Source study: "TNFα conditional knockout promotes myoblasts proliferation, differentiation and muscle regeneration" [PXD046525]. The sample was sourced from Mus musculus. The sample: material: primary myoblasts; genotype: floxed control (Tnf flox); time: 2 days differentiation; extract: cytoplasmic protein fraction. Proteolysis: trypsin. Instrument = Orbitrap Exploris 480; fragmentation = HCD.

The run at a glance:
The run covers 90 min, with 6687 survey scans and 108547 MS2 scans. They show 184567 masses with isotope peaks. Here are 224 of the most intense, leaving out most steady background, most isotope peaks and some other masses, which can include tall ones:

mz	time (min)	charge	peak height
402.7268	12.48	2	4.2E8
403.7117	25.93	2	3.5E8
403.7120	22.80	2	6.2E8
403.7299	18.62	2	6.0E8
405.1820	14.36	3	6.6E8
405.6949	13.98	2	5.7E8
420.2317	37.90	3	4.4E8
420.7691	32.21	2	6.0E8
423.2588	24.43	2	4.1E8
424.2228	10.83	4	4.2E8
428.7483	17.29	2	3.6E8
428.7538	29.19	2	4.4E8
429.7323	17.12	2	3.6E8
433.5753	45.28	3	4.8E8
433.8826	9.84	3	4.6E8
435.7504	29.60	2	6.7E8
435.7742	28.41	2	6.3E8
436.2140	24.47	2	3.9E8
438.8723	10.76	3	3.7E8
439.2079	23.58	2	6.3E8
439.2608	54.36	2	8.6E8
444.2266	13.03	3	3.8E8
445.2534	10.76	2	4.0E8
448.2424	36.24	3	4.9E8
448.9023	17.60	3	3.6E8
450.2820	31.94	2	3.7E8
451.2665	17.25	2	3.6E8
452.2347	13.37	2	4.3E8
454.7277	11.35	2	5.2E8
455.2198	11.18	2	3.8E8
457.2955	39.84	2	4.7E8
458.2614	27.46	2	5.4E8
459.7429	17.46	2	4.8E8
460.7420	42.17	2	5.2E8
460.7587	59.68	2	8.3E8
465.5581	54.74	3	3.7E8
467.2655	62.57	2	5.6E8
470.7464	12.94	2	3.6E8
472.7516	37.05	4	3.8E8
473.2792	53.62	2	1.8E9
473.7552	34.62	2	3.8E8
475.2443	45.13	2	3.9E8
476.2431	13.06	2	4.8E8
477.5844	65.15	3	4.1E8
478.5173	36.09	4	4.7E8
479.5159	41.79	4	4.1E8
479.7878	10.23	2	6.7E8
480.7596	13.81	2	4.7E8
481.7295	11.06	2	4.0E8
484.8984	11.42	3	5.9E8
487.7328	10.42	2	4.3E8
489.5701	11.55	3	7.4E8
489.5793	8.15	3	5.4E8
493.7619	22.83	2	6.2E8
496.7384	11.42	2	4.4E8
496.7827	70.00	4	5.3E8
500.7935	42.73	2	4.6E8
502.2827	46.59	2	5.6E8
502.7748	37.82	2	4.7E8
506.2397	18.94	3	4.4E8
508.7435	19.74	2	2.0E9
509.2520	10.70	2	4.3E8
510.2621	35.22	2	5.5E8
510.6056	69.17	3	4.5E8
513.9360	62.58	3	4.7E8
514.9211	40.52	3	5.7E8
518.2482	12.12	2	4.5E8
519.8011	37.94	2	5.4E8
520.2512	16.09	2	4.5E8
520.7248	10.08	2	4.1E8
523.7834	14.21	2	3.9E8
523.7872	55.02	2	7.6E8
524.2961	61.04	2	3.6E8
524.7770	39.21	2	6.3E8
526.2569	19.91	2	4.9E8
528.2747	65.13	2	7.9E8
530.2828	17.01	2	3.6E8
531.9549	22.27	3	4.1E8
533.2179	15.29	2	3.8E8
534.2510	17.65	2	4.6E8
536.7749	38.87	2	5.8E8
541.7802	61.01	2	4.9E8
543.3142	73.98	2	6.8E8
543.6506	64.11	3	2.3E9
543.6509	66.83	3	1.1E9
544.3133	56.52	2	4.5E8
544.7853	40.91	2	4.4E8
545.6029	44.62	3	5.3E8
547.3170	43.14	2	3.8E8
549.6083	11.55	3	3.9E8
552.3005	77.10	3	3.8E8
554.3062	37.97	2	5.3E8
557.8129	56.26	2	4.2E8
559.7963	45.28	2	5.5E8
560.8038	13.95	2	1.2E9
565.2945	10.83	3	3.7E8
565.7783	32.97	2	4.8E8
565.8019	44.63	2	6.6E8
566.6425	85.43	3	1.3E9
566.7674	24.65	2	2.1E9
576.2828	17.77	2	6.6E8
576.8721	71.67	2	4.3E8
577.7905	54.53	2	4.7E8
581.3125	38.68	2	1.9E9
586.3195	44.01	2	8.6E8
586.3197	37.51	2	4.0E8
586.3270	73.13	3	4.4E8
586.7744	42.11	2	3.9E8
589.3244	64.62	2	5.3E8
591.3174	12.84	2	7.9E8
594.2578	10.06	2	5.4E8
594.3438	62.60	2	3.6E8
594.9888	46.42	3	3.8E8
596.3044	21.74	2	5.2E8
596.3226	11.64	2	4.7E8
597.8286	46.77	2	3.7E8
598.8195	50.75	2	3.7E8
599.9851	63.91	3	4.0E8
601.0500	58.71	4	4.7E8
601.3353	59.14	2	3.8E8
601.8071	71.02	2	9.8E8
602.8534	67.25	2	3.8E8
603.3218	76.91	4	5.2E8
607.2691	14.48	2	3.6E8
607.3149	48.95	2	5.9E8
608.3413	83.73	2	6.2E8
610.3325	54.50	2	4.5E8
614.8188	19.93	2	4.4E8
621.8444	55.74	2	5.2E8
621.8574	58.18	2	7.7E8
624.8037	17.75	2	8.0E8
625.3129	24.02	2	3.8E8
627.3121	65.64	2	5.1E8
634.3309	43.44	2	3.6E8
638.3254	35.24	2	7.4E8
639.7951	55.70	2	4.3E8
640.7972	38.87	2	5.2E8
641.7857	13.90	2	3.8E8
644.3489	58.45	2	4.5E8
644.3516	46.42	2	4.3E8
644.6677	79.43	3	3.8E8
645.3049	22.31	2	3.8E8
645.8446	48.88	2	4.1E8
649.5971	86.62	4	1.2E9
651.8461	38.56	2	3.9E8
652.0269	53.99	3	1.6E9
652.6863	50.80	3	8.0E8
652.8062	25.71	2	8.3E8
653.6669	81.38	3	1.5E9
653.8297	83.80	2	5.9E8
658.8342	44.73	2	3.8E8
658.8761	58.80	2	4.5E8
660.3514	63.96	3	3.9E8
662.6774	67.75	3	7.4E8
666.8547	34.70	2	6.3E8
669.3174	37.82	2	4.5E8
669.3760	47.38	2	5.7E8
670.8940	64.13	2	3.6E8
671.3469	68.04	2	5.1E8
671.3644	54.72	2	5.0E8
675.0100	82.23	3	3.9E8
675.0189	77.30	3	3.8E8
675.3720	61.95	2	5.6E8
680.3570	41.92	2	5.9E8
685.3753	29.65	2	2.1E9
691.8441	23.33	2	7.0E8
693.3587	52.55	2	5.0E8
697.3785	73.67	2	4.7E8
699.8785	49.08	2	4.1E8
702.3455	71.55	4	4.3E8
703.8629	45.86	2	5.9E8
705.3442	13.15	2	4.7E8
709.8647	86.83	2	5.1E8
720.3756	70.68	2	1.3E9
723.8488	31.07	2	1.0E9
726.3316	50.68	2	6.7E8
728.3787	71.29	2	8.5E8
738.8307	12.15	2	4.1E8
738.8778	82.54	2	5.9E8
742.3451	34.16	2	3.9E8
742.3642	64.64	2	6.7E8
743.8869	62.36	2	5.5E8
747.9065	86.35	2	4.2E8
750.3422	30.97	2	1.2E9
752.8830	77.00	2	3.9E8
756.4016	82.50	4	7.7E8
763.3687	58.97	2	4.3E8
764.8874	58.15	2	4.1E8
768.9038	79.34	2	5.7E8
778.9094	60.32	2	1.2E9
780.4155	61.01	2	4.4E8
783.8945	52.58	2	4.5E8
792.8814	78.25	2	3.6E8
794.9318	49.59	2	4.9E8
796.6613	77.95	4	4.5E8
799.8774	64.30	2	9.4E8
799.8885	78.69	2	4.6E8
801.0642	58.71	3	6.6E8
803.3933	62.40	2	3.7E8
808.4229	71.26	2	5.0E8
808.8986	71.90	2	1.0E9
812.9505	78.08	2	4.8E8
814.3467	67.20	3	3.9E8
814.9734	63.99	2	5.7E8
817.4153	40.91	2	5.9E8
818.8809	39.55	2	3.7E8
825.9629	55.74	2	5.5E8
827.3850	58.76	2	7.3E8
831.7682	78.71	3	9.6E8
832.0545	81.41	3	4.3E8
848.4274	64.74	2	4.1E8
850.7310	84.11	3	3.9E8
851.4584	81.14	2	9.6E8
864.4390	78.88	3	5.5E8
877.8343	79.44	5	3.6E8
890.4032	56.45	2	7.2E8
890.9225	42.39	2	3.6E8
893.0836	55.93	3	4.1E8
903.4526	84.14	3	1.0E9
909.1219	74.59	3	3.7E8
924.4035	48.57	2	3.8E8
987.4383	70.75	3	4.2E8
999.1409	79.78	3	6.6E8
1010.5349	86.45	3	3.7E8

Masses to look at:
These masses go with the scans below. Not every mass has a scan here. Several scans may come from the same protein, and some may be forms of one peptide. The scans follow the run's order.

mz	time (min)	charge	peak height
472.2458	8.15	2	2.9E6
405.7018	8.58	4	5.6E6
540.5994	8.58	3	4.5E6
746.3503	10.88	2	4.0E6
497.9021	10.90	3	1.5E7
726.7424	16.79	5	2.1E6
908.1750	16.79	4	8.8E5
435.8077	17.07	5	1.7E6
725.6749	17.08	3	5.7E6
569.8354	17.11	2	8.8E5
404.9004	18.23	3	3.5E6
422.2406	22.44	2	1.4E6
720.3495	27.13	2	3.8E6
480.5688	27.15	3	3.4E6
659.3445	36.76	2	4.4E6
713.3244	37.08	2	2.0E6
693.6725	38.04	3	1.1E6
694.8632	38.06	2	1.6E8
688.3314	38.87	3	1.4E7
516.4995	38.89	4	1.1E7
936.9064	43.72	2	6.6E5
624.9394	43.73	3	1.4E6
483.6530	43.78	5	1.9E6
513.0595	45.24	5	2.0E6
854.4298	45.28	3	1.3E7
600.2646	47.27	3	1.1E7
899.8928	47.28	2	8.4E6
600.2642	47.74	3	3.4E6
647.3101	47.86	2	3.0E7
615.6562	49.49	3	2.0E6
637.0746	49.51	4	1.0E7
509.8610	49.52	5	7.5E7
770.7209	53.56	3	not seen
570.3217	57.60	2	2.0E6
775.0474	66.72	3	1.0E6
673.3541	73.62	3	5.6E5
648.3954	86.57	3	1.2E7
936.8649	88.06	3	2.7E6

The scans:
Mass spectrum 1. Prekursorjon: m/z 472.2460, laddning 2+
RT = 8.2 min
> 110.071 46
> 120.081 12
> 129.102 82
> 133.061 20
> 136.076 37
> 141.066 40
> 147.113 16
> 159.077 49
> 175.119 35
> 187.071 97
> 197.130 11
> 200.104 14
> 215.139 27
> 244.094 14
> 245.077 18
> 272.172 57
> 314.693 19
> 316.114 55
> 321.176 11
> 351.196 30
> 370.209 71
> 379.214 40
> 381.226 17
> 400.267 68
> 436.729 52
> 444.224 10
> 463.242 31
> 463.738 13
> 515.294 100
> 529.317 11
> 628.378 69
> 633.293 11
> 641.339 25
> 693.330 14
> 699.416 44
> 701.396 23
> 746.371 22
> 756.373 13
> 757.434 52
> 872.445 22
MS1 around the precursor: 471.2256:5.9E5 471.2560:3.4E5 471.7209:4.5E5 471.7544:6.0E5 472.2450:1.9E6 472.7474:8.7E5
Peak annotations:
a2	159.077
y1	175.119
b2	187.071
int DE	245.077
y2	272.172
y5++	314.693
b3	316.114
y6-H2O++	370.209
y6++	379.214
y3	400.267
y7++	436.729
precursor-H2O++	463.242
precursor-NH3++	463.738
y4	515.294
y5	628.378
y7	872.445
Best candidate: ADELDKPR
Assignment confidence: high, 99%

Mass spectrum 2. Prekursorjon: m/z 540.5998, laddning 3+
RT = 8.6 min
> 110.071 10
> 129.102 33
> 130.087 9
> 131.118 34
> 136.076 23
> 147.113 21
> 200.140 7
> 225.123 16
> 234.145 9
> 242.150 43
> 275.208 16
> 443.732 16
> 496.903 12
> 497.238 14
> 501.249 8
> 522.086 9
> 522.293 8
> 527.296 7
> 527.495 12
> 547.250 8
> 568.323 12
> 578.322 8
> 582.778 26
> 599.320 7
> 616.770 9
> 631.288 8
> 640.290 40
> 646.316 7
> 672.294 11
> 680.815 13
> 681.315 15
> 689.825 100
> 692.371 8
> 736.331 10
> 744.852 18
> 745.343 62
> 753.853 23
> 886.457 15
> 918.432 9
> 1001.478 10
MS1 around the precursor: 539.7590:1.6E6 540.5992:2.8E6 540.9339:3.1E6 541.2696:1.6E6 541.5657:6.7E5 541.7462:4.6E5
Peak annotations:
immonium H	110.071
y1-H2O	129.102
y1-NH3	130.087
immonium Y	136.076
y1	147.113
b2-NH3	225.123
b2	242.150
y2	275.208
y7++	443.732
y8++	501.249
y9++	582.778
y10-H2O++	631.288
y10++	640.290
y11-H2O++	680.815
y11-NH3++	681.315
y11++	689.825
y5	692.371
y12-H2O++	744.852
y12-NH3++	745.343
y12++	753.853
y7	886.457
y8	1001.478
Best candidate: IQVDYDGHC(+57.02)KEKK
Assignment confidence: high, 99%

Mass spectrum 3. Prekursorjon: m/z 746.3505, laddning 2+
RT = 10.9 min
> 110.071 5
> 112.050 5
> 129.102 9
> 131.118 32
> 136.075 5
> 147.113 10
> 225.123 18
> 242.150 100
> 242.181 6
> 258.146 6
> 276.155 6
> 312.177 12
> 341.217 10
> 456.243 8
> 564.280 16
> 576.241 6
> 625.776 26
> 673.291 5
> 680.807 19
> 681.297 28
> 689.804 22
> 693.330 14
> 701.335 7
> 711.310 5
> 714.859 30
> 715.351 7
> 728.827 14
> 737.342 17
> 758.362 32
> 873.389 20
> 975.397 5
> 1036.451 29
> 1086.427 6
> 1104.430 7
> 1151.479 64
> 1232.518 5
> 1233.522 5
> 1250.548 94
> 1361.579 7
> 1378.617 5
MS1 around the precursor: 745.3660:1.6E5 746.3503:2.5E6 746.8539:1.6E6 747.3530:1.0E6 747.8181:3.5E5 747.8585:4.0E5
Against scan 2, the neutral mass is about 128.09 Da lighter. The peaks in common include scan 2's b2 and y1. Moved by the same mass, divided by the ion's charge: that scan's y5 to 564.280 (y4 here), y7 to 758.362 (y6 here), y8 to 873.389 (y7 here), y10++ to 576.241 (y9++ here), y11++ to 625.776 (y10++ here).
Peak annotations:
immonium H	110.071
y1-H2O	129.102
immonium Y	136.075
y1	147.113
b2-NH3	225.123
b2	242.150
y2-H2O	258.146
y2	276.155
b3	341.217
b4	456.243
y4	564.280
y9++	576.241
y10++	625.776
b11++	673.291
y11-H2O++	680.807
y11-NH3++	681.297
y11++	689.804
y5	701.335
precursor-H2O++	737.342
y6	758.362
y7	873.389
y8	1036.451
y9	1151.479
y10-NH3	1233.522
y10	1250.548
y11-NH3	1361.579
y11	1378.617
Best candidate: IQVDYDGHC(+57.02)KEK
Assignment confidence: high, 99%

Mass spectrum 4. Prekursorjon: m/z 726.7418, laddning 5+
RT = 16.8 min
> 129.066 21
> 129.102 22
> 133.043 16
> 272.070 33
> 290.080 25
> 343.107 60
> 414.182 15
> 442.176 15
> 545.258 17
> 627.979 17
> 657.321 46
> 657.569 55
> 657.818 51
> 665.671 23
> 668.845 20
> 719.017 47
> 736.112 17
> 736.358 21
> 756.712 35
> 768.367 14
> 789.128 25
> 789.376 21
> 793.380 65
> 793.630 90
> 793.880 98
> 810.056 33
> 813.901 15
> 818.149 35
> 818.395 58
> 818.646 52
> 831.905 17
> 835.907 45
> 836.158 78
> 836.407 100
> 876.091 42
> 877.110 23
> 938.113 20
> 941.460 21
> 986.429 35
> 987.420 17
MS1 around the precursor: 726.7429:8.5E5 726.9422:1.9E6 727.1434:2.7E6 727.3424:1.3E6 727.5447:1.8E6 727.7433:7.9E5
Peak annotations:
y1-H2O	129.102
immonium C(cam)	133.043
b2-H2O	272.070
b2	290.080
b3-H2O	343.107
int PVC(+57.02)G	414.182
b4-H2O	442.176
y16+++	627.979
y17+++	665.671
y12++	668.845
y18+++	719.017
y19+++	756.712
y20+++	810.056
y8	818.395
y22+++	876.091
b23+++	938.113
y16++	941.460
b9-H2O	986.429
b9-NH3	987.420
Best candidate: EC(+57.02)AVTEKGEPTC(+57.02)LC(+57.02)IEQC(+57.02)KPHKRPVC(+57.02)GSNGK
Assignment confidence: fairly high, 90%

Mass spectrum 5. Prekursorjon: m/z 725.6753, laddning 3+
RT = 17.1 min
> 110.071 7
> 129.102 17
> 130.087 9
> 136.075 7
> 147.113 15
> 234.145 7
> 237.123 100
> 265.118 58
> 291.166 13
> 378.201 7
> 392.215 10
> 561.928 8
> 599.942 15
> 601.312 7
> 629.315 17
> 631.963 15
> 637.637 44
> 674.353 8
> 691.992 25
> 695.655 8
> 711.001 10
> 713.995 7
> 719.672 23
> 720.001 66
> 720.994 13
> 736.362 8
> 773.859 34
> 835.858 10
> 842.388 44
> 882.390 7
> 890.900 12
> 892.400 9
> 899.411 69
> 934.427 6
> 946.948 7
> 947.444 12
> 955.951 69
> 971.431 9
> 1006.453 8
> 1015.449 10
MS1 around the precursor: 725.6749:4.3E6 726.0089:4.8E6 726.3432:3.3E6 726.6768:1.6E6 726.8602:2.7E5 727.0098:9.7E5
Peak annotations:
immonium H	110.071
y1-H2O	129.102
y1-NH3	130.087
immonium Y	136.075
y1	147.113
y2	234.145
a2	237.123
b2	265.118
y3	291.166
b3	378.201
y4	392.215
y15+++	599.942
y16+++	637.637
y17+++	691.992
precursor-H2O+++	719.672
precursor-NH3+++	720.001
y7	736.362
y13++	773.859
b13++	835.858
y14++	842.388
y15-NH3++	890.900
b14++	892.400
y15++	899.411
y16-H2O++	946.948
y16-NH3++	947.444
y16++	955.951
b16++	971.431
Best candidate: TYLNHC(+57.02)ELHRDAC(+57.02)LTGSK
Assignment confidence: high, 99%

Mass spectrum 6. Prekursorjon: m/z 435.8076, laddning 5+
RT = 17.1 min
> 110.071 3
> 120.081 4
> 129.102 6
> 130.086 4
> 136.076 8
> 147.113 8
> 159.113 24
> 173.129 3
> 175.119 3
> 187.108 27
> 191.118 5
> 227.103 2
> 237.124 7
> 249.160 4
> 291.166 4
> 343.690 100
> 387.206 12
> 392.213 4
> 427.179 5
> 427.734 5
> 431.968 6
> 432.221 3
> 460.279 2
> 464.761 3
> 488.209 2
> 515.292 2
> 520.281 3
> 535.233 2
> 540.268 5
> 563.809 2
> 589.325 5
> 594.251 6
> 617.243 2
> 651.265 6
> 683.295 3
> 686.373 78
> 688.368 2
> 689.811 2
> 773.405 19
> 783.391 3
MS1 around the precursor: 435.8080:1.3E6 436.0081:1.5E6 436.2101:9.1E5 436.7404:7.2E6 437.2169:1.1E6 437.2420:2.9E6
The same neutral mass as scan 5, in a different charge state and at about the same time. Recurring here: that scan's y1, y3 and y4.
Peak annotations:
immonium H	110.071
y1-H2O	129.102
y1-NH3	130.086
immonium Y	136.076
y1	147.113
a2	237.124
y3	291.166
y4	392.213
Best candidate: TYLNHC(+57.02)ELHRDAC(+57.02)LTGSK
Assignment confidence: low, 60%
Next best: other - low, 40%

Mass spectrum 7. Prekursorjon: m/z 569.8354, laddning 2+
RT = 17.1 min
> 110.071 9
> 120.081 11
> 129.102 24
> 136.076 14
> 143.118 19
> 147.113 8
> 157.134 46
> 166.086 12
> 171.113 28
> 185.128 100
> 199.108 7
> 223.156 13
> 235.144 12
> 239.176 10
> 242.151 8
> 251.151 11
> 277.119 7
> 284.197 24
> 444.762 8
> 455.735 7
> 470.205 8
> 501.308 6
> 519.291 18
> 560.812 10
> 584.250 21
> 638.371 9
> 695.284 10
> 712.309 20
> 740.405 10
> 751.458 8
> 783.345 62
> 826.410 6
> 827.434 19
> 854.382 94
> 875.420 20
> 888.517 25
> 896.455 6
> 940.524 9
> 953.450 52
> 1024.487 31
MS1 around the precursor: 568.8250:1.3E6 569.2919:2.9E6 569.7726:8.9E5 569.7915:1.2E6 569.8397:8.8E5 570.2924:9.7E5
Peak annotations:
immonium H	110.071
a2	223.156
b2	251.151
y8++	444.762
y6	638.371
y7	751.458
y8	888.517
Best candidate: HIHLHVLGGR
Assignment confidence: medium, 70%
Next best: HLHIHVLGGR - very low, 10%; other - very low, 20%
The I/L forms fit the peaks equally well.

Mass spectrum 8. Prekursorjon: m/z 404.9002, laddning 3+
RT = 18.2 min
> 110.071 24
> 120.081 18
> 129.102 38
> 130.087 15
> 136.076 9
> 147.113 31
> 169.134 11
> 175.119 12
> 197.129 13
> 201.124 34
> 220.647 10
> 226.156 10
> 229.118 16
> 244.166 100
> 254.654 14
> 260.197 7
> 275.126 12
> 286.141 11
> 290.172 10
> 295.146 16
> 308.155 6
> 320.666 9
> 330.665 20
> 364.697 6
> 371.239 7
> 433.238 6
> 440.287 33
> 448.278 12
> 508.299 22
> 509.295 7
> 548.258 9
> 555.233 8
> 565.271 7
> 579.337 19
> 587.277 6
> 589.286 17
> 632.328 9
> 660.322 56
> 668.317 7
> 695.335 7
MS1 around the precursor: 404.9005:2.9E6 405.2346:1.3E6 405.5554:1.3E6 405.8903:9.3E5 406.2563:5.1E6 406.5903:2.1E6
Peak annotations:
immonium H	110.071
y1-H2O	129.102
y1-NH3	130.087
y1	147.113
int PV-CO	169.134
int PV	197.129
int IS	201.124
y4++	220.647
y2-H2O	226.156
b4-H2O++	229.118
y2	244.166
b2	275.126
b5-H2O++	286.141
b5++	295.146
b6++	330.665
y4	440.287
b5	589.286
a6	632.328
b6	660.322
Best candidate: HHISNAIPVPK
Assignment confidence: high, 99%

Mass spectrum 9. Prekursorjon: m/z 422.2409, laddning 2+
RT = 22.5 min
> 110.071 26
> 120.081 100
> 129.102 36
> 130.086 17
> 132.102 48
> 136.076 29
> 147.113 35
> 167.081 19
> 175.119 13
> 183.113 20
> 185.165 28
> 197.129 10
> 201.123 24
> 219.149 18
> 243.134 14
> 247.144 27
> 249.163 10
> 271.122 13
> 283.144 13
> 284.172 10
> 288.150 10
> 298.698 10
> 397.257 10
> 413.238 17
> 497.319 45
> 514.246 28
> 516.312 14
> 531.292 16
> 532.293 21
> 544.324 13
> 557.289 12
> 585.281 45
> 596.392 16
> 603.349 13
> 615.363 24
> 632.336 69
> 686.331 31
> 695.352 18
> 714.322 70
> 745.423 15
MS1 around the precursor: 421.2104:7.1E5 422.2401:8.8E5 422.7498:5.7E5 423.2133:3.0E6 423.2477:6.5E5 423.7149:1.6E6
Peak annotations:
immonium H	110.071
immonium F	120.081
y1-H2O	129.102
y1-NH3	130.086
y1	147.113
a2	201.123
y2	284.172
y3	397.257
precursor-H2O++	413.238
y4	544.324
y5	615.363
Best candidate: EVAFLHK
Assignment confidence: high, 98%

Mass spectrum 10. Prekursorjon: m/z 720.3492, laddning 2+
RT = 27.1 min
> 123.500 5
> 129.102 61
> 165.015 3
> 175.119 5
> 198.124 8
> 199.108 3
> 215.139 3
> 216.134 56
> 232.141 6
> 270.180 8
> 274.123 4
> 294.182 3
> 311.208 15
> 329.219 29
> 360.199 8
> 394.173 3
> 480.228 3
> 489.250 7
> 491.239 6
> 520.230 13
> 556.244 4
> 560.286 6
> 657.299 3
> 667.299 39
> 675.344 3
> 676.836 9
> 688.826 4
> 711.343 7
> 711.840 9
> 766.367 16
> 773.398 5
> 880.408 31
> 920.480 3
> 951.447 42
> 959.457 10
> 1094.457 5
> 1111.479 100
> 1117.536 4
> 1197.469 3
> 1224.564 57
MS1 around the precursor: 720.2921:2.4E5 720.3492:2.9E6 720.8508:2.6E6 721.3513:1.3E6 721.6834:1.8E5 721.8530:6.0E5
Peak annotations:
y1	175.119
b2-H2O	198.124
b2-NH3	199.108
b2	216.134
y2	232.141
int IC(+57.02)	274.123
b3-H2O	311.208
b3	329.219
y4	360.199
b4	489.250
y5	520.230
y10++	556.244
b5	560.286
b6-NH3	657.299
y6	667.299
y12++	676.836
precursor-H2O++	711.343
precursor-NH3++	711.840
y7	766.367
b7	773.398
y8	880.408
y9	951.447
y10-NH3	1094.457
y10	1111.479
y11	1224.564
Best candidate: SKIC(+57.02)ANVFC(+57.02)GAGR
Assignment confidence: high, 99%

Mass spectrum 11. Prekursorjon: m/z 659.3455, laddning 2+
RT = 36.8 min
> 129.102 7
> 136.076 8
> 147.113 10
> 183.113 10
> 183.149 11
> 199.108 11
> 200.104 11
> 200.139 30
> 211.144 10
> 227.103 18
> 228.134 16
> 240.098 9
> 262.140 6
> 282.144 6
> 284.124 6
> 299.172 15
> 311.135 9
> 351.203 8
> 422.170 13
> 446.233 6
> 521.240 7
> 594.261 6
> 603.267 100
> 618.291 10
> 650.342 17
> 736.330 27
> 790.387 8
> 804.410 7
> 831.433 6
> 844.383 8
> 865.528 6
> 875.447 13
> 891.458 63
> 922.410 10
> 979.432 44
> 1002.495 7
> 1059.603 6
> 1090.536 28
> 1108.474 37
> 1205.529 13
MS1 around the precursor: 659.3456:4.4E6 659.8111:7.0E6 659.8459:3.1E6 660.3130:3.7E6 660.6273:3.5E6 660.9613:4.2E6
Peak annotations:
y1-H2O	129.102
y1	147.113
a2	200.139
b2	228.134
b3-NH3	282.144
b3	299.172
y3	351.203
y9++	446.233
precursor-H2O++	650.342
b8-NH3	736.330
y9	891.458
y10-NH3	1002.495
Best candidate: QVAQPGGDTIFGK
Assignment confidence: fairly high, 85%
Next best: other - very low, 15%

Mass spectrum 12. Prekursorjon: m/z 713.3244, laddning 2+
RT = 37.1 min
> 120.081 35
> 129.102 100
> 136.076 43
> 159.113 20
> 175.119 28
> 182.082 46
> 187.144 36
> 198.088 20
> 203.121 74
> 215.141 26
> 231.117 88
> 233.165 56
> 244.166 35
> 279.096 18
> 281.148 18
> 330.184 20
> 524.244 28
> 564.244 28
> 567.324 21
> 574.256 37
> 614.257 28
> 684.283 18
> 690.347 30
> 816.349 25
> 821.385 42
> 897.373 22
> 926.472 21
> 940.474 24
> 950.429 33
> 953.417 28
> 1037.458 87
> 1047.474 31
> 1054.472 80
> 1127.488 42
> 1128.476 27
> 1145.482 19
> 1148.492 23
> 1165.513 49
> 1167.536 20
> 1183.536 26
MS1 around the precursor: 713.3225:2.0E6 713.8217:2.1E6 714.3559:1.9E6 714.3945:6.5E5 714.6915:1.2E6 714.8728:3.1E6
Peak annotations:
immonium Y	136.076
y1	182.082
a2	203.121
b2	231.117
y2	281.148
b3	330.184
b8	816.349
b12-H2O	1127.488
b12-NH3	1128.476
b12	1145.482
Best candidate: MVVNEGADGGQSVY
Assignment confidence: medium, 75%
Next best: other - very low, 25%

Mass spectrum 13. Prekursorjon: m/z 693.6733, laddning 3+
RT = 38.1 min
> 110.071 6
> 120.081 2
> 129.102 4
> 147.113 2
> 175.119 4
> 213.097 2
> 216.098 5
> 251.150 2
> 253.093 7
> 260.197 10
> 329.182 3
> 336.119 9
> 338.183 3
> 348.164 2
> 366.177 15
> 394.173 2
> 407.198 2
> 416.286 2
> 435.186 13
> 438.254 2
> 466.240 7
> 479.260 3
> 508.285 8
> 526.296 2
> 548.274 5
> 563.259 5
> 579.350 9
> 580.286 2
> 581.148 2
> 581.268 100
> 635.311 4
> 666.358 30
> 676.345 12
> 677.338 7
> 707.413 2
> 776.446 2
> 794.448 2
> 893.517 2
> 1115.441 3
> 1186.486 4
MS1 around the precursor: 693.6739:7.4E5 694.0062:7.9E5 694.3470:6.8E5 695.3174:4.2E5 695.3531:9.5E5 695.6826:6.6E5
Peak annotations: no assignments
Best candidate: unassigned

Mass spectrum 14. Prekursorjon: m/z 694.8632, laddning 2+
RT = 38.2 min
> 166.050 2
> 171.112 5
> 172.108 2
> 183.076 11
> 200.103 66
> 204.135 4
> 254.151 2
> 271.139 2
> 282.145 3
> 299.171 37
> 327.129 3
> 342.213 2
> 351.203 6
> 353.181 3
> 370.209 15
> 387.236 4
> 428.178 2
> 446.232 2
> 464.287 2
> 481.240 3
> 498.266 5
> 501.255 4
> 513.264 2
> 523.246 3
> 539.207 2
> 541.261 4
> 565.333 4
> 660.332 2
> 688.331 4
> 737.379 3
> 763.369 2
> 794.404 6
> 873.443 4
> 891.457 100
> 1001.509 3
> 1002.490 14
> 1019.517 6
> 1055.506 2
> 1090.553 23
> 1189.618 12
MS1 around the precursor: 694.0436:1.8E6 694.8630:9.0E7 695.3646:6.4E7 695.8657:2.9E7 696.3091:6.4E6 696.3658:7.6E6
Relative to scan 11, the neutral mass is about 71.04 Da heavier. Recurring here: that scan's y3, y9 and y9++. Moved by the same mass: scan 11's b2 to 299.171 (b3 here), b3 to 370.209 (b4 here).
Peak annotations:
int VA	171.112
a2	172.108
b2-NH3	183.076
b2	200.103
y2	204.135
b3-NH3	282.145
b3	299.171
int PGGD	327.129
a4	342.213
y3	351.203
b4-NH3	353.181
b4	370.209
int PGGDT	428.178
y9++	446.232
y4	464.287
b5-NH3	481.240
b5	498.266
y10-H2O++	501.255
int PGGDTI	541.261
y5	565.333
y7	737.379
y8	794.404
y9-H2O	873.443
y9	891.457
y10-H2O	1001.509
y10-NH3	1002.490
y10	1019.517
y11	1090.553
y12	1189.618
Best candidate: AQVAQPGGDTIFGK
Assignment confidence: high, 99%

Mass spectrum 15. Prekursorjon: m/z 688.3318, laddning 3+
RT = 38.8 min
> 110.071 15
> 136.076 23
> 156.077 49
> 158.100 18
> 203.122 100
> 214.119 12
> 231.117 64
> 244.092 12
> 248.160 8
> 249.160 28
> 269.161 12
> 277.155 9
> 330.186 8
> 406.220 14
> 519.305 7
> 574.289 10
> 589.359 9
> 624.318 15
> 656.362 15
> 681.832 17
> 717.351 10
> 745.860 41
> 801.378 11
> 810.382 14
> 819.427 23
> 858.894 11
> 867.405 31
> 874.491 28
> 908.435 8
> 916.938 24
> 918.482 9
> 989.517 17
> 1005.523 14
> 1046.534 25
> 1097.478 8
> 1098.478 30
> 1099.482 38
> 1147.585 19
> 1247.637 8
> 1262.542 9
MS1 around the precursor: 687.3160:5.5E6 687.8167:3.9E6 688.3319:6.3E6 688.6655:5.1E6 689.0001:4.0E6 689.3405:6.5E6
Peak annotations:
immonium H	110.071
immonium Y	136.076
y1	156.077
a2	203.122
int VN	214.119
b2	231.117
int NE	244.092
y2	269.161
b3	330.186
y3	406.220
y4	519.305
y11++	624.318
y5	656.362
y12++	681.832
y13++	717.351
y14++	745.860
y15-H2O++	801.378
y15++	810.382
y6	819.427
y16-NH3++	858.894
y16++	867.405
y17++	916.938
y8	1005.523
y11	1247.637
Best candidate: MVVNEGADGGQSVYHIHLH
Assignment confidence: high, 99%

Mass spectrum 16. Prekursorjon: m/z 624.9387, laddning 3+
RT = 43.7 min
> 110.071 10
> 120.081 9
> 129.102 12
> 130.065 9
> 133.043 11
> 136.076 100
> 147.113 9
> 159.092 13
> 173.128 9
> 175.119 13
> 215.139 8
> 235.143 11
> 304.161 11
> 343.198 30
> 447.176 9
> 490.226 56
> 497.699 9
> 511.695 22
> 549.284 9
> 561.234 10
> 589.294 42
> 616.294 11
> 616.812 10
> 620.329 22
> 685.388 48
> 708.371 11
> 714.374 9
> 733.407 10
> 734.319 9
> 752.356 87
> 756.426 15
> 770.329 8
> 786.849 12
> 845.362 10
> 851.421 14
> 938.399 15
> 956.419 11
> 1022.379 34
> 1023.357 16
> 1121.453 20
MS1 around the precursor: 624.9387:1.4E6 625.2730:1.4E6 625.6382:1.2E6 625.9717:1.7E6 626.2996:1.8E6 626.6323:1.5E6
Peak annotations:
immonium F	120.081
immonium C(cam)	133.043
immonium Y	136.076
y1	175.119
y2	304.161
b7++	447.176
y4	490.226
b8++	511.695
b9++	561.234
y5	589.294
y6	752.356
y7	851.421
b8	1022.379
b9	1121.453
Best candidate: N(+0.98)GC(+57.02)RPFC(+57.02)EVYVGEER
Assignment confidence: fairly high, 95%

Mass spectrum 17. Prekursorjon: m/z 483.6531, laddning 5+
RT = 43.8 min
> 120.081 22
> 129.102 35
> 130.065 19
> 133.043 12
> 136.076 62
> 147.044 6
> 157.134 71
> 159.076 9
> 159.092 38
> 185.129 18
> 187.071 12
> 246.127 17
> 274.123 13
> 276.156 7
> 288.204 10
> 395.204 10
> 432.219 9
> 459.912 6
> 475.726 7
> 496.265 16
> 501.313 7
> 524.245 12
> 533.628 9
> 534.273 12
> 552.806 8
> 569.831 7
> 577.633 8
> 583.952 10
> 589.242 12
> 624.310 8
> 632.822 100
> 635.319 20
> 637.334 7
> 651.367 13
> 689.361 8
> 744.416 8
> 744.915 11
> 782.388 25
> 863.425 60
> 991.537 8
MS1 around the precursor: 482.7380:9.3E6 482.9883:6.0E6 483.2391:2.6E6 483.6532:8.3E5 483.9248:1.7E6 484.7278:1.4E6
Peak annotations:
immonium Y	136.076
y5	501.313
y10++	569.831
y11++	651.367
y13++	744.416
y13++ isotope	744.915
Best candidate: VVNEGADGGQSVYHIHLHVLGGR
Assignment confidence: low, 60%
Next best: other - low, 40%

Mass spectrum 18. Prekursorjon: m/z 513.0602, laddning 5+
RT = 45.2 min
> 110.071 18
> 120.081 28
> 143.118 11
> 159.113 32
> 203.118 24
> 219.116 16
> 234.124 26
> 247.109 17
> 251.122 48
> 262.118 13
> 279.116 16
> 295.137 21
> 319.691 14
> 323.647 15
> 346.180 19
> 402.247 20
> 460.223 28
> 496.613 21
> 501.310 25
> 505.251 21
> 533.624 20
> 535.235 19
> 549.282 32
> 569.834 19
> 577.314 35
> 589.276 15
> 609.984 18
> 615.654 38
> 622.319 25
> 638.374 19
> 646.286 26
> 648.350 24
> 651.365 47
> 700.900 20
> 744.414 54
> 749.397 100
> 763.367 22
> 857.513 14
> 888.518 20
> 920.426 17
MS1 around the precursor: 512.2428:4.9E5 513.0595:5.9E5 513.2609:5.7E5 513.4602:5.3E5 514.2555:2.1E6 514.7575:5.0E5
Peak annotations:
immonium H	110.071
a2	219.116
b2	247.109
y6++	319.691
b3	346.180
y4	402.247
b4	460.223
y13+++	496.613
y10++	569.834
y16+++	577.314
y17+++	615.654
y6	638.374
b6	646.286
y11++	651.365
y12++	700.900
y13++	744.414
y8	888.518
Best candidate: M(+15.99)VVNEGADGGQSVYHIHLHVLGGR
Assignment confidence: high, 99%

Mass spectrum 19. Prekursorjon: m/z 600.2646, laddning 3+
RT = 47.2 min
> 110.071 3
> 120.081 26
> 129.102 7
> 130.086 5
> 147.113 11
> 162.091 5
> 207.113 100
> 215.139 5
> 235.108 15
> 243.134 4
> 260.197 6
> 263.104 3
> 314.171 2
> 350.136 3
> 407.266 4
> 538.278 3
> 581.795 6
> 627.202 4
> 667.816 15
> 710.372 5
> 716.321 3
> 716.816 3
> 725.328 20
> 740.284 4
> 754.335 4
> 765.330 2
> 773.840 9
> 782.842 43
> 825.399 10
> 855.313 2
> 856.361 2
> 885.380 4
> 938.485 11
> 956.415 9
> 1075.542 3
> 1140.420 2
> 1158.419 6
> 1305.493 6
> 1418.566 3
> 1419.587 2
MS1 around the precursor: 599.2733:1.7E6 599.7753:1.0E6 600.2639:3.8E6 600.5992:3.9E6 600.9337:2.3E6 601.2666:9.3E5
Peak annotations:
immonium H	110.071
immonium F	120.081
y1-H2O	129.102
y1-NH3	130.086
y1	147.113
a2	207.113
b2	235.108
y2	260.197
int FD	263.104
b3	350.136
y3	407.266
y9++	538.278
y10++	581.795
y12++	667.816
y6	710.372
y13-H2O++	716.321
y13-NH3++	716.816
y13++	725.328
y14-H2O++	773.840
y14++	782.842
y7	825.399
y8	938.485
y9	1075.542
Best candidate: SFDN(+0.98)GDSHLDSSEFLK
Assignment confidence: high, 99%

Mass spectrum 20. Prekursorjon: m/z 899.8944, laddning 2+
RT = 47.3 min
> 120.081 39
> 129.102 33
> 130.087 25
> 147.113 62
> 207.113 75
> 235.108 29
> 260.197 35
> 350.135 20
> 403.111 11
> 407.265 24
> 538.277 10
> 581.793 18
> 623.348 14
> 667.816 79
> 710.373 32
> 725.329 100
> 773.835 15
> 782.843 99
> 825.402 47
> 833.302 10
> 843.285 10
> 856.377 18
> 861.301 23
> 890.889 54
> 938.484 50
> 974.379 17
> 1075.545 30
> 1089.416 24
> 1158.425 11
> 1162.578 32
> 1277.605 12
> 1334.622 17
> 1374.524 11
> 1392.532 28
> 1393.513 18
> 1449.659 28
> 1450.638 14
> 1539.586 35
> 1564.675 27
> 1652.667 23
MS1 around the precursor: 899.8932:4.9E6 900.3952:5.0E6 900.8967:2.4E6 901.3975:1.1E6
Same neutral mass as scan 19, in a different charge state and at about the same time. Recurring here: that scan's y7, y8, y9, y9++, y10++, y12++, y13++ and y14++.
Peak annotations:
immonium F	120.081
y1-H2O	129.102
y1-NH3	130.087
y1	147.113
a2	207.113
b2	235.108
y2	260.197
b3	350.135
int DN(+0.98)GD	403.111
y3	407.265
y9++	538.277
y10++	581.793
y12++	667.816
y6	710.373
y13++	725.329
y14-H2O++	773.835
y14++	782.843
y7	825.402
a8	833.302
b8-H2O	843.285
y15++	856.377
b8	861.301
precursor-H2O++	890.889
y8	938.484
b9	974.379
y9	1075.545
b10	1089.416
b11-H2O	1158.425
y10	1162.578
y11	1277.605
y12	1334.622
b13-H2O	1374.524
b13	1392.532
y13	1449.659
b14	1539.586
y14	1564.675
b15	1652.667
Best candidate: SFDN(+0.98)GDSHLDSSEFLK
Assignment confidence: high, 99%

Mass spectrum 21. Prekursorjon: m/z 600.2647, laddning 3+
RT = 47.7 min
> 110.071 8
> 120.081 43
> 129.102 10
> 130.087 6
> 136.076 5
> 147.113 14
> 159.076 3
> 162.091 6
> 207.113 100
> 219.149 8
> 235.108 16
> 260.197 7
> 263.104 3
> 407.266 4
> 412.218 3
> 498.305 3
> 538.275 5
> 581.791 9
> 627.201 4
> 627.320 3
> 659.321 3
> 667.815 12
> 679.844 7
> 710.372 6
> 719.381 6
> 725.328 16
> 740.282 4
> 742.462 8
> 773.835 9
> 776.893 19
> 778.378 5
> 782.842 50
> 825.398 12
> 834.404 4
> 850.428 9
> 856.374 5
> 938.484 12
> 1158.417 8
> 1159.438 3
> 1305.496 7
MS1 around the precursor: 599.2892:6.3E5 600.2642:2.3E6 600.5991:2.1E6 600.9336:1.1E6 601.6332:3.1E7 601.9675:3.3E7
The same precursor as scan 19. Recurring here: scan 19's y6, y7, y8, y9++, y10++, y12++, y13++ and y14++.
Peak annotations:
immonium H	110.071
immonium F	120.081
y1-H2O	129.102
y1-NH3	130.087
y1	147.113
a2	207.113
b2	235.108
y2	260.197
int FD	263.104
y3	407.266
y9++	538.275
y10++	581.791
y12++	667.815
y6	710.372
y13++	725.328
y14-H2O++	773.835
y14++	782.842
y7	825.398
y15++	856.374
y8	938.484
Best candidate: SFDN(+0.98)GDSHLDSSEFLK
Assignment confidence: high, 99%

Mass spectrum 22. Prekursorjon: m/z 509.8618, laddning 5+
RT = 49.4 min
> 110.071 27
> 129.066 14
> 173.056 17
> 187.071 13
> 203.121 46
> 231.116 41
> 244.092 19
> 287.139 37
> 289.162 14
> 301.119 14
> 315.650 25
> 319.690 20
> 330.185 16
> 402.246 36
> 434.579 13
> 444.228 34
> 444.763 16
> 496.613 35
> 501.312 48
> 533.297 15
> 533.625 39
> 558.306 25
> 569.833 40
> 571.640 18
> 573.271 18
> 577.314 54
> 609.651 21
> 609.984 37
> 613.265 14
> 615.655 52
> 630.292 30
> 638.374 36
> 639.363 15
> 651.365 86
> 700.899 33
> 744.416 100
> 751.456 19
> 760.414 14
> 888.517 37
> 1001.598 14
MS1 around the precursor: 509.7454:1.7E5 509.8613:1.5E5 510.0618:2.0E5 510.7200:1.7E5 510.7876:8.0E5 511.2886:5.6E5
Compared with scan 18, the neutral mass is about 15.99 Da lighter. Shared peaks include that scan's y8, y10++, y11++, y12++, y13++, y13+++, y16+++ and y17+++. Shifted by that mass: scan 18's b2 to 231.116, b3 to 330.185, b4 to 444.228, b6 to 630.292.
Peak annotations:
immonium H	110.071
int GA	129.066
int DG	173.056
int EG	187.071
a2	203.121
b2	231.116
int NE	244.092
y3	289.162
y6++	319.690
b3	330.185
y4	402.246
y11+++	434.579
b4	444.228
y8++	444.763
y13+++	496.613
y5	501.312
y15+++	558.306
y10++	569.833
b5	573.271
y16+++	577.314
b6-NH3	613.265
y17+++	615.655
b6	630.292
y6	638.374
y11++	651.365
y12++	700.899
y13++	744.416
y7	751.456
y8	888.517
y9	1001.598
Best candidate: MVVNEGADGGQSVYHIHLHVLGGR
Assignment confidence: high, 99%

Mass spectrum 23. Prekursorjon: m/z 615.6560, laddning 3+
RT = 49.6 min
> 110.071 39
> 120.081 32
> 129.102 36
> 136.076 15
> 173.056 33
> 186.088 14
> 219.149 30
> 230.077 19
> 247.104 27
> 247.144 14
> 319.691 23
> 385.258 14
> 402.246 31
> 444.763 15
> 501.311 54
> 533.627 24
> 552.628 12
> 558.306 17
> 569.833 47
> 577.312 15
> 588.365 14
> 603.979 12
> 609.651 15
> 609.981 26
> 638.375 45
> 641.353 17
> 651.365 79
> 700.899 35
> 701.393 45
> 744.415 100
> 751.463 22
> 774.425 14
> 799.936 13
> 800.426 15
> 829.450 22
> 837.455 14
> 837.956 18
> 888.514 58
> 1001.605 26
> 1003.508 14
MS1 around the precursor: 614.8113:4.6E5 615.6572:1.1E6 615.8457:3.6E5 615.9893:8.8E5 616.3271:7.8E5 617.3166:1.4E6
Against scan 22, the neutral mass is about 700.33 Da lighter. Recurring here: scan 22's y8++, y9, y10++, y11++, y12++, y13++, y15+++ and y16+++.
Peak annotations:
immonium H	110.071
immonium Y	136.076
b2	173.056
int GQ	186.088
b3	230.077
y6++	319.691
y4	402.246
y8++	444.763
y5	501.311
y15+++	558.306
y10++	569.833
y16+++	577.312
precursor-H2O+++	609.651
precursor-NH3+++	609.981
y6	638.375
y11++	651.365
y12++	700.899
y13++	744.415
y7	751.463
y14-NH3++	799.936
y8	888.514
y9	1001.605
Best candidate: DGGQSVYHIHLHVLGGR
Assignment confidence: high, 99%

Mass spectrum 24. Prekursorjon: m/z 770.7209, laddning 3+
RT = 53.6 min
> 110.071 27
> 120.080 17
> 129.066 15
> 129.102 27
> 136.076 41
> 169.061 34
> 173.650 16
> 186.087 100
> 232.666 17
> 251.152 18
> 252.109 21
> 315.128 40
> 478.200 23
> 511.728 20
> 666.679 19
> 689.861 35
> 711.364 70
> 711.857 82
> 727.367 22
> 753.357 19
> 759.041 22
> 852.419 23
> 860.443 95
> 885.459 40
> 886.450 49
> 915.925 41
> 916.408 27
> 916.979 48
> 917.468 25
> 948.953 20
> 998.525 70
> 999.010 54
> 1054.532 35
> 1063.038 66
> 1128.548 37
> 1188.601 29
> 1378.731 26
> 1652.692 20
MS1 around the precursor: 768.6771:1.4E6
Peak annotations:
immonium H	110.071
immonium Y	136.076
b2-NH3	169.061
b2	186.087
int IH	251.152
b3	315.128
b4	478.200
y12++	689.861
y15++	860.443
y16++	916.979
y17++	998.525
y18-NH3++	1054.532
y18++	1063.038
y10	1128.548
y12	1378.731
Best candidate: GQEYINNIHLTHSLEESLGR
Assignment confidence: fairly high, 90%

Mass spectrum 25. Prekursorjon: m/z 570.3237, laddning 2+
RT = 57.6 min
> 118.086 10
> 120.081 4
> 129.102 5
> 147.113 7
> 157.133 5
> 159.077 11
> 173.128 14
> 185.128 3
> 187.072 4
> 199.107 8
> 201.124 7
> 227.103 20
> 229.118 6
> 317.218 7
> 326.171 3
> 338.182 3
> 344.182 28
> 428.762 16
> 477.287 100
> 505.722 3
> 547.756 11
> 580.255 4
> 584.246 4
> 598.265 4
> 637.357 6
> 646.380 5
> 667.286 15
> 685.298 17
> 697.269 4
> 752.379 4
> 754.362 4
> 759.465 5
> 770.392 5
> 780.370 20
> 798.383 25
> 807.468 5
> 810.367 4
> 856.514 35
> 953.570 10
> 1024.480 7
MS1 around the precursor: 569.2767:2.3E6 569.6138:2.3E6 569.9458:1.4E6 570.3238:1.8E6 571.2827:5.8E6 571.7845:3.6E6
Peak annotations:
y1-H2O	129.102
y1	147.113
a2	159.077
b2	187.072
int LD-CO	201.124
int LD	229.118
y3	317.218
y8++	428.762
y9++	477.287
int PPLTLD	637.357
y6	646.380
y7	759.465
y8	856.514
y9	953.570
Best candidate: DAPPLTLDGIK
Assignment confidence: fairly high, 90%

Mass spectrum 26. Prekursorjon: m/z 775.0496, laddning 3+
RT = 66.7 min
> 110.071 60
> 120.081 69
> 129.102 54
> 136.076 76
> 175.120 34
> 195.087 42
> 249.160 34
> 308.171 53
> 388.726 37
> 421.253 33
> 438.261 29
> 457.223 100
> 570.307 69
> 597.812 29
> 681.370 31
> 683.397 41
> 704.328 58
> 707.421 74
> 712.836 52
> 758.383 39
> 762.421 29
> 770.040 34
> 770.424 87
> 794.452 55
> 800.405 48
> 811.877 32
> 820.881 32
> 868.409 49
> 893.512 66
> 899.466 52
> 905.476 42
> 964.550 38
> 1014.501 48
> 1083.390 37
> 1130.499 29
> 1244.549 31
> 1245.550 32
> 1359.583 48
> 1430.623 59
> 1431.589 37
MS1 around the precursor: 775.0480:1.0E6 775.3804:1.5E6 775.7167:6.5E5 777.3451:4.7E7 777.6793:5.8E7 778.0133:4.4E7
Peak annotations:
immonium H	110.071
int GH	195.087
int LGH	308.171
b7-H2O++	388.726
b8-H2O++	438.261
y4	457.223
y5	570.307
b11++	597.812
y6	683.397
b13-NH3++	704.328
b6	707.421
b13++	712.836
y7	770.424
b7	794.452
b15-H2O++	811.877
b15++	820.881
b16-H2O++	868.409
b8	893.512
y8	899.466
b9	964.550
y9	1014.501
y11	1244.549
y11 isotope	1245.550
y12	1359.583
y13	1430.623
Best candidate: KHISQISVADDDDESLLGHLM
Assignment confidence: high, 99%

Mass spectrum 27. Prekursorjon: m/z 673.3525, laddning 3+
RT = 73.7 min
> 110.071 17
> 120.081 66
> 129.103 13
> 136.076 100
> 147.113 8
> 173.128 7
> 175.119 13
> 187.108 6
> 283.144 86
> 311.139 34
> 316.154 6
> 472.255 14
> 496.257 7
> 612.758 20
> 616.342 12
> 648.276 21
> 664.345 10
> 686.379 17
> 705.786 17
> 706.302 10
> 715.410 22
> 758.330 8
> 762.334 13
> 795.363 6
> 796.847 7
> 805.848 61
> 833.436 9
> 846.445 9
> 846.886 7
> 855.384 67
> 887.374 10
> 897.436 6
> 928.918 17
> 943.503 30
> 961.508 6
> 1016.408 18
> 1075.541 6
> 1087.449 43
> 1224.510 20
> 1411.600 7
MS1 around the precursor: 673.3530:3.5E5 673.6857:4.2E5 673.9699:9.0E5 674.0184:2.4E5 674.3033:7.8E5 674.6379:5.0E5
Peak annotations:
immonium F	120.081
y1	175.119
y8++	472.255
y5	616.342
b6	686.379
y6	715.410
b7	833.436
y7	846.445
y8	943.503
b8	961.508
b9	1075.541
Best candidate: KIDDTIFQNPMVQEAIR
Assignment confidence: high, 99%

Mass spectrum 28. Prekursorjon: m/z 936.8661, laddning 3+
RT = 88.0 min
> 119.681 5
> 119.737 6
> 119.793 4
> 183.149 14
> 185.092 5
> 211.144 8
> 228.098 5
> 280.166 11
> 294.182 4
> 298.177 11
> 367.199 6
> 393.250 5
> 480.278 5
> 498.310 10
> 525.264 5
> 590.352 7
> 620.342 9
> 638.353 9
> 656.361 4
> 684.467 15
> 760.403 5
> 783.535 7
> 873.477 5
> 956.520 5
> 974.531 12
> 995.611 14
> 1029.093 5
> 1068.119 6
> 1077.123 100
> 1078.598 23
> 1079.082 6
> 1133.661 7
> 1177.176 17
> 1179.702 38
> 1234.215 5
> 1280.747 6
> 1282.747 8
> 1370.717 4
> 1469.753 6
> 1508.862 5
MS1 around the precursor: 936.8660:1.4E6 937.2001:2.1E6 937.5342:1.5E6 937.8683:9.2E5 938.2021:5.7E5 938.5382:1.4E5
Peak annotations:
int PI-CO	183.149
int SP	185.092
int PI	211.144
b3-H2O	228.098
int SPI-H2O	280.166
int PPV	294.182
int SPI	298.177
y9++	498.310
b6-H2O	525.264
y11++	590.352
b7-H2O	638.353
b7	656.361
y6	684.467
y7	783.535
y9	995.611
y20-H2O++	1068.119
y20++	1077.123
y21++	1133.661
y22++	1177.176
y11	1179.702
y12	1280.747
y14	1508.862
Best candidate: ASSPISLPPVTHLDLTPSPDVPLTILK
Assignment confidence: fairly high, 90%

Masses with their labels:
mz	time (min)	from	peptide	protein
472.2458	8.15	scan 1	ADELDKPR	Cfdp1
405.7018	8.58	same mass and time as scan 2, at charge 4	IQVDYDGHC(+57.02)KEKK	Fstl1
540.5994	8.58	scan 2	IQVDYDGHC(+57.02)KEKK	Fstl1
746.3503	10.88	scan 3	IQVDYDGHC(+57.02)KEK	Fstl1
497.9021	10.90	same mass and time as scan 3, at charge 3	IQVDYDGHC(+57.02)KEK	Fstl1
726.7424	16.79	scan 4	EC(+57.02)AVTEKGEPTC(+57.02)LC(+57.02)IEQC(+57.02)KPHKRPVC(+57.02)GSNGK	Fstl1
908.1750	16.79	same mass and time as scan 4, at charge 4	EC(+57.02)AVTEKGEPTC(+57.02)LC(+57.02)IEQC(+57.02)KPHKRPVC(+57.02)GSNGK	Fstl1
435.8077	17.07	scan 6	TYLNHC(+57.02)ELHRDAC(+57.02)LTGSK (uncertain)	Fstl1, if the peptide is right
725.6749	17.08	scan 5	TYLNHC(+57.02)ELHRDAC(+57.02)LTGSK	Fstl1
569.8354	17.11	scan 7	HIHLHVLGGR (uncertain)	Hint1 (or a close relative), if the peptide is right
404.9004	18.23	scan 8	HHISNAIPVPK	Uvrag
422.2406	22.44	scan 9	EVAFLHK	Uvrag
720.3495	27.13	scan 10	SKIC(+57.02)ANVFC(+57.02)GAGR	Fstl1
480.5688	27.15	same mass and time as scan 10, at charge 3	SKIC(+57.02)ANVFC(+57.02)GAGR	Fstl1
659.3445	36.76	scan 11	QVAQPGGDTIFGK	Hint1
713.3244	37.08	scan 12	MVVNEGADGGQSVY (uncertain)	Hint1, if the peptide is right
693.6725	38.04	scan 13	unlabelled	-
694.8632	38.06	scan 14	AQVAQPGGDTIFGK	Hint1
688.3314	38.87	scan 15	MVVNEGADGGQSVYHIHLH	Hint1
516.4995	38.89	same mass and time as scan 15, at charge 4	MVVNEGADGGQSVYHIHLH	Hint1
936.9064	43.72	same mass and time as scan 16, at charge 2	N(+0.98)GC(+57.02)RPFC(+57.02)EVYVGEER	Gak
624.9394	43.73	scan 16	N(+0.98)GC(+57.02)RPFC(+57.02)EVYVGEER	Gak
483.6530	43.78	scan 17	VVNEGADGGQSVYHIHLHVLGGR (uncertain)	Hint1, if the peptide is right
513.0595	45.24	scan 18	M(+15.99)VVNEGADGGQSVYHIHLHVLGGR	Hint1
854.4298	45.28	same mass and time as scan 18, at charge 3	M(+15.99)VVNEGADGGQSVYHIHLHVLGGR	Hint1
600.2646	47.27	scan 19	SFDN(+0.98)GDSHLDSSEFLK	Fstl1
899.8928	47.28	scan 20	SFDN(+0.98)GDSHLDSSEFLK	Fstl1
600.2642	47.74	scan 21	SFDN(+0.98)GDSHLDSSEFLK	Fstl1
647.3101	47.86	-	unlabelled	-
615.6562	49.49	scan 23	DGGQSVYHIHLHVLGGR	Hint1
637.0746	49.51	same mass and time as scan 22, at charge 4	MVVNEGADGGQSVYHIHLHVLGGR	Hint1
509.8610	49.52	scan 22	MVVNEGADGGQSVYHIHLHVLGGR	Hint1
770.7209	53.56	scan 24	GQEYINNIHLTHSLEESLGR	Xiap
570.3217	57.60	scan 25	DAPPLTLDGIK	Ndufab1
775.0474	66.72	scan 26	KHISQISVADDDDESLLGHLM	Hint1
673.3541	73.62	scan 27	KIDDTIFQNPMVQEAIR	Xiap
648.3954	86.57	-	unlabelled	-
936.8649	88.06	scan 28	ASSPISLPPVTHLDLTPSPDVPLTILK	Lgmn

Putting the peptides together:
- Scans 2, 3, 4, 5, 10, 19, 20 and 21: 6 peptides of Follistatin-related protein 1 (Fstl1, Q62356). These scans cover residues 26-100 and 153-168 of its 306 residues. Scan 6 may belong here too.
- Scans 8 and 9: 2 peptides of UV radiation resistance-associated protein (Uvrag, Q8K245). These scans cover residues 260-266 and 468-478 of its 698 residues.
- Scans 11, 14, 15, 18, 22, 23 and 26: 6 peptides of Adenosine 5'-monophosphoramidase HINT1 (Hint1, P70349). These scans cover residues 8-21, 58-78 and 96-119 of its 126 residues. Scans 7, 12 and 17 may belong here too.
- Scans 24 and 27: 2 peptides of E3 ubiquitin-protein ligase XIAP (Xiap, Q60989). These scans cover residues 334-353 and 364-380 of its 496 residues.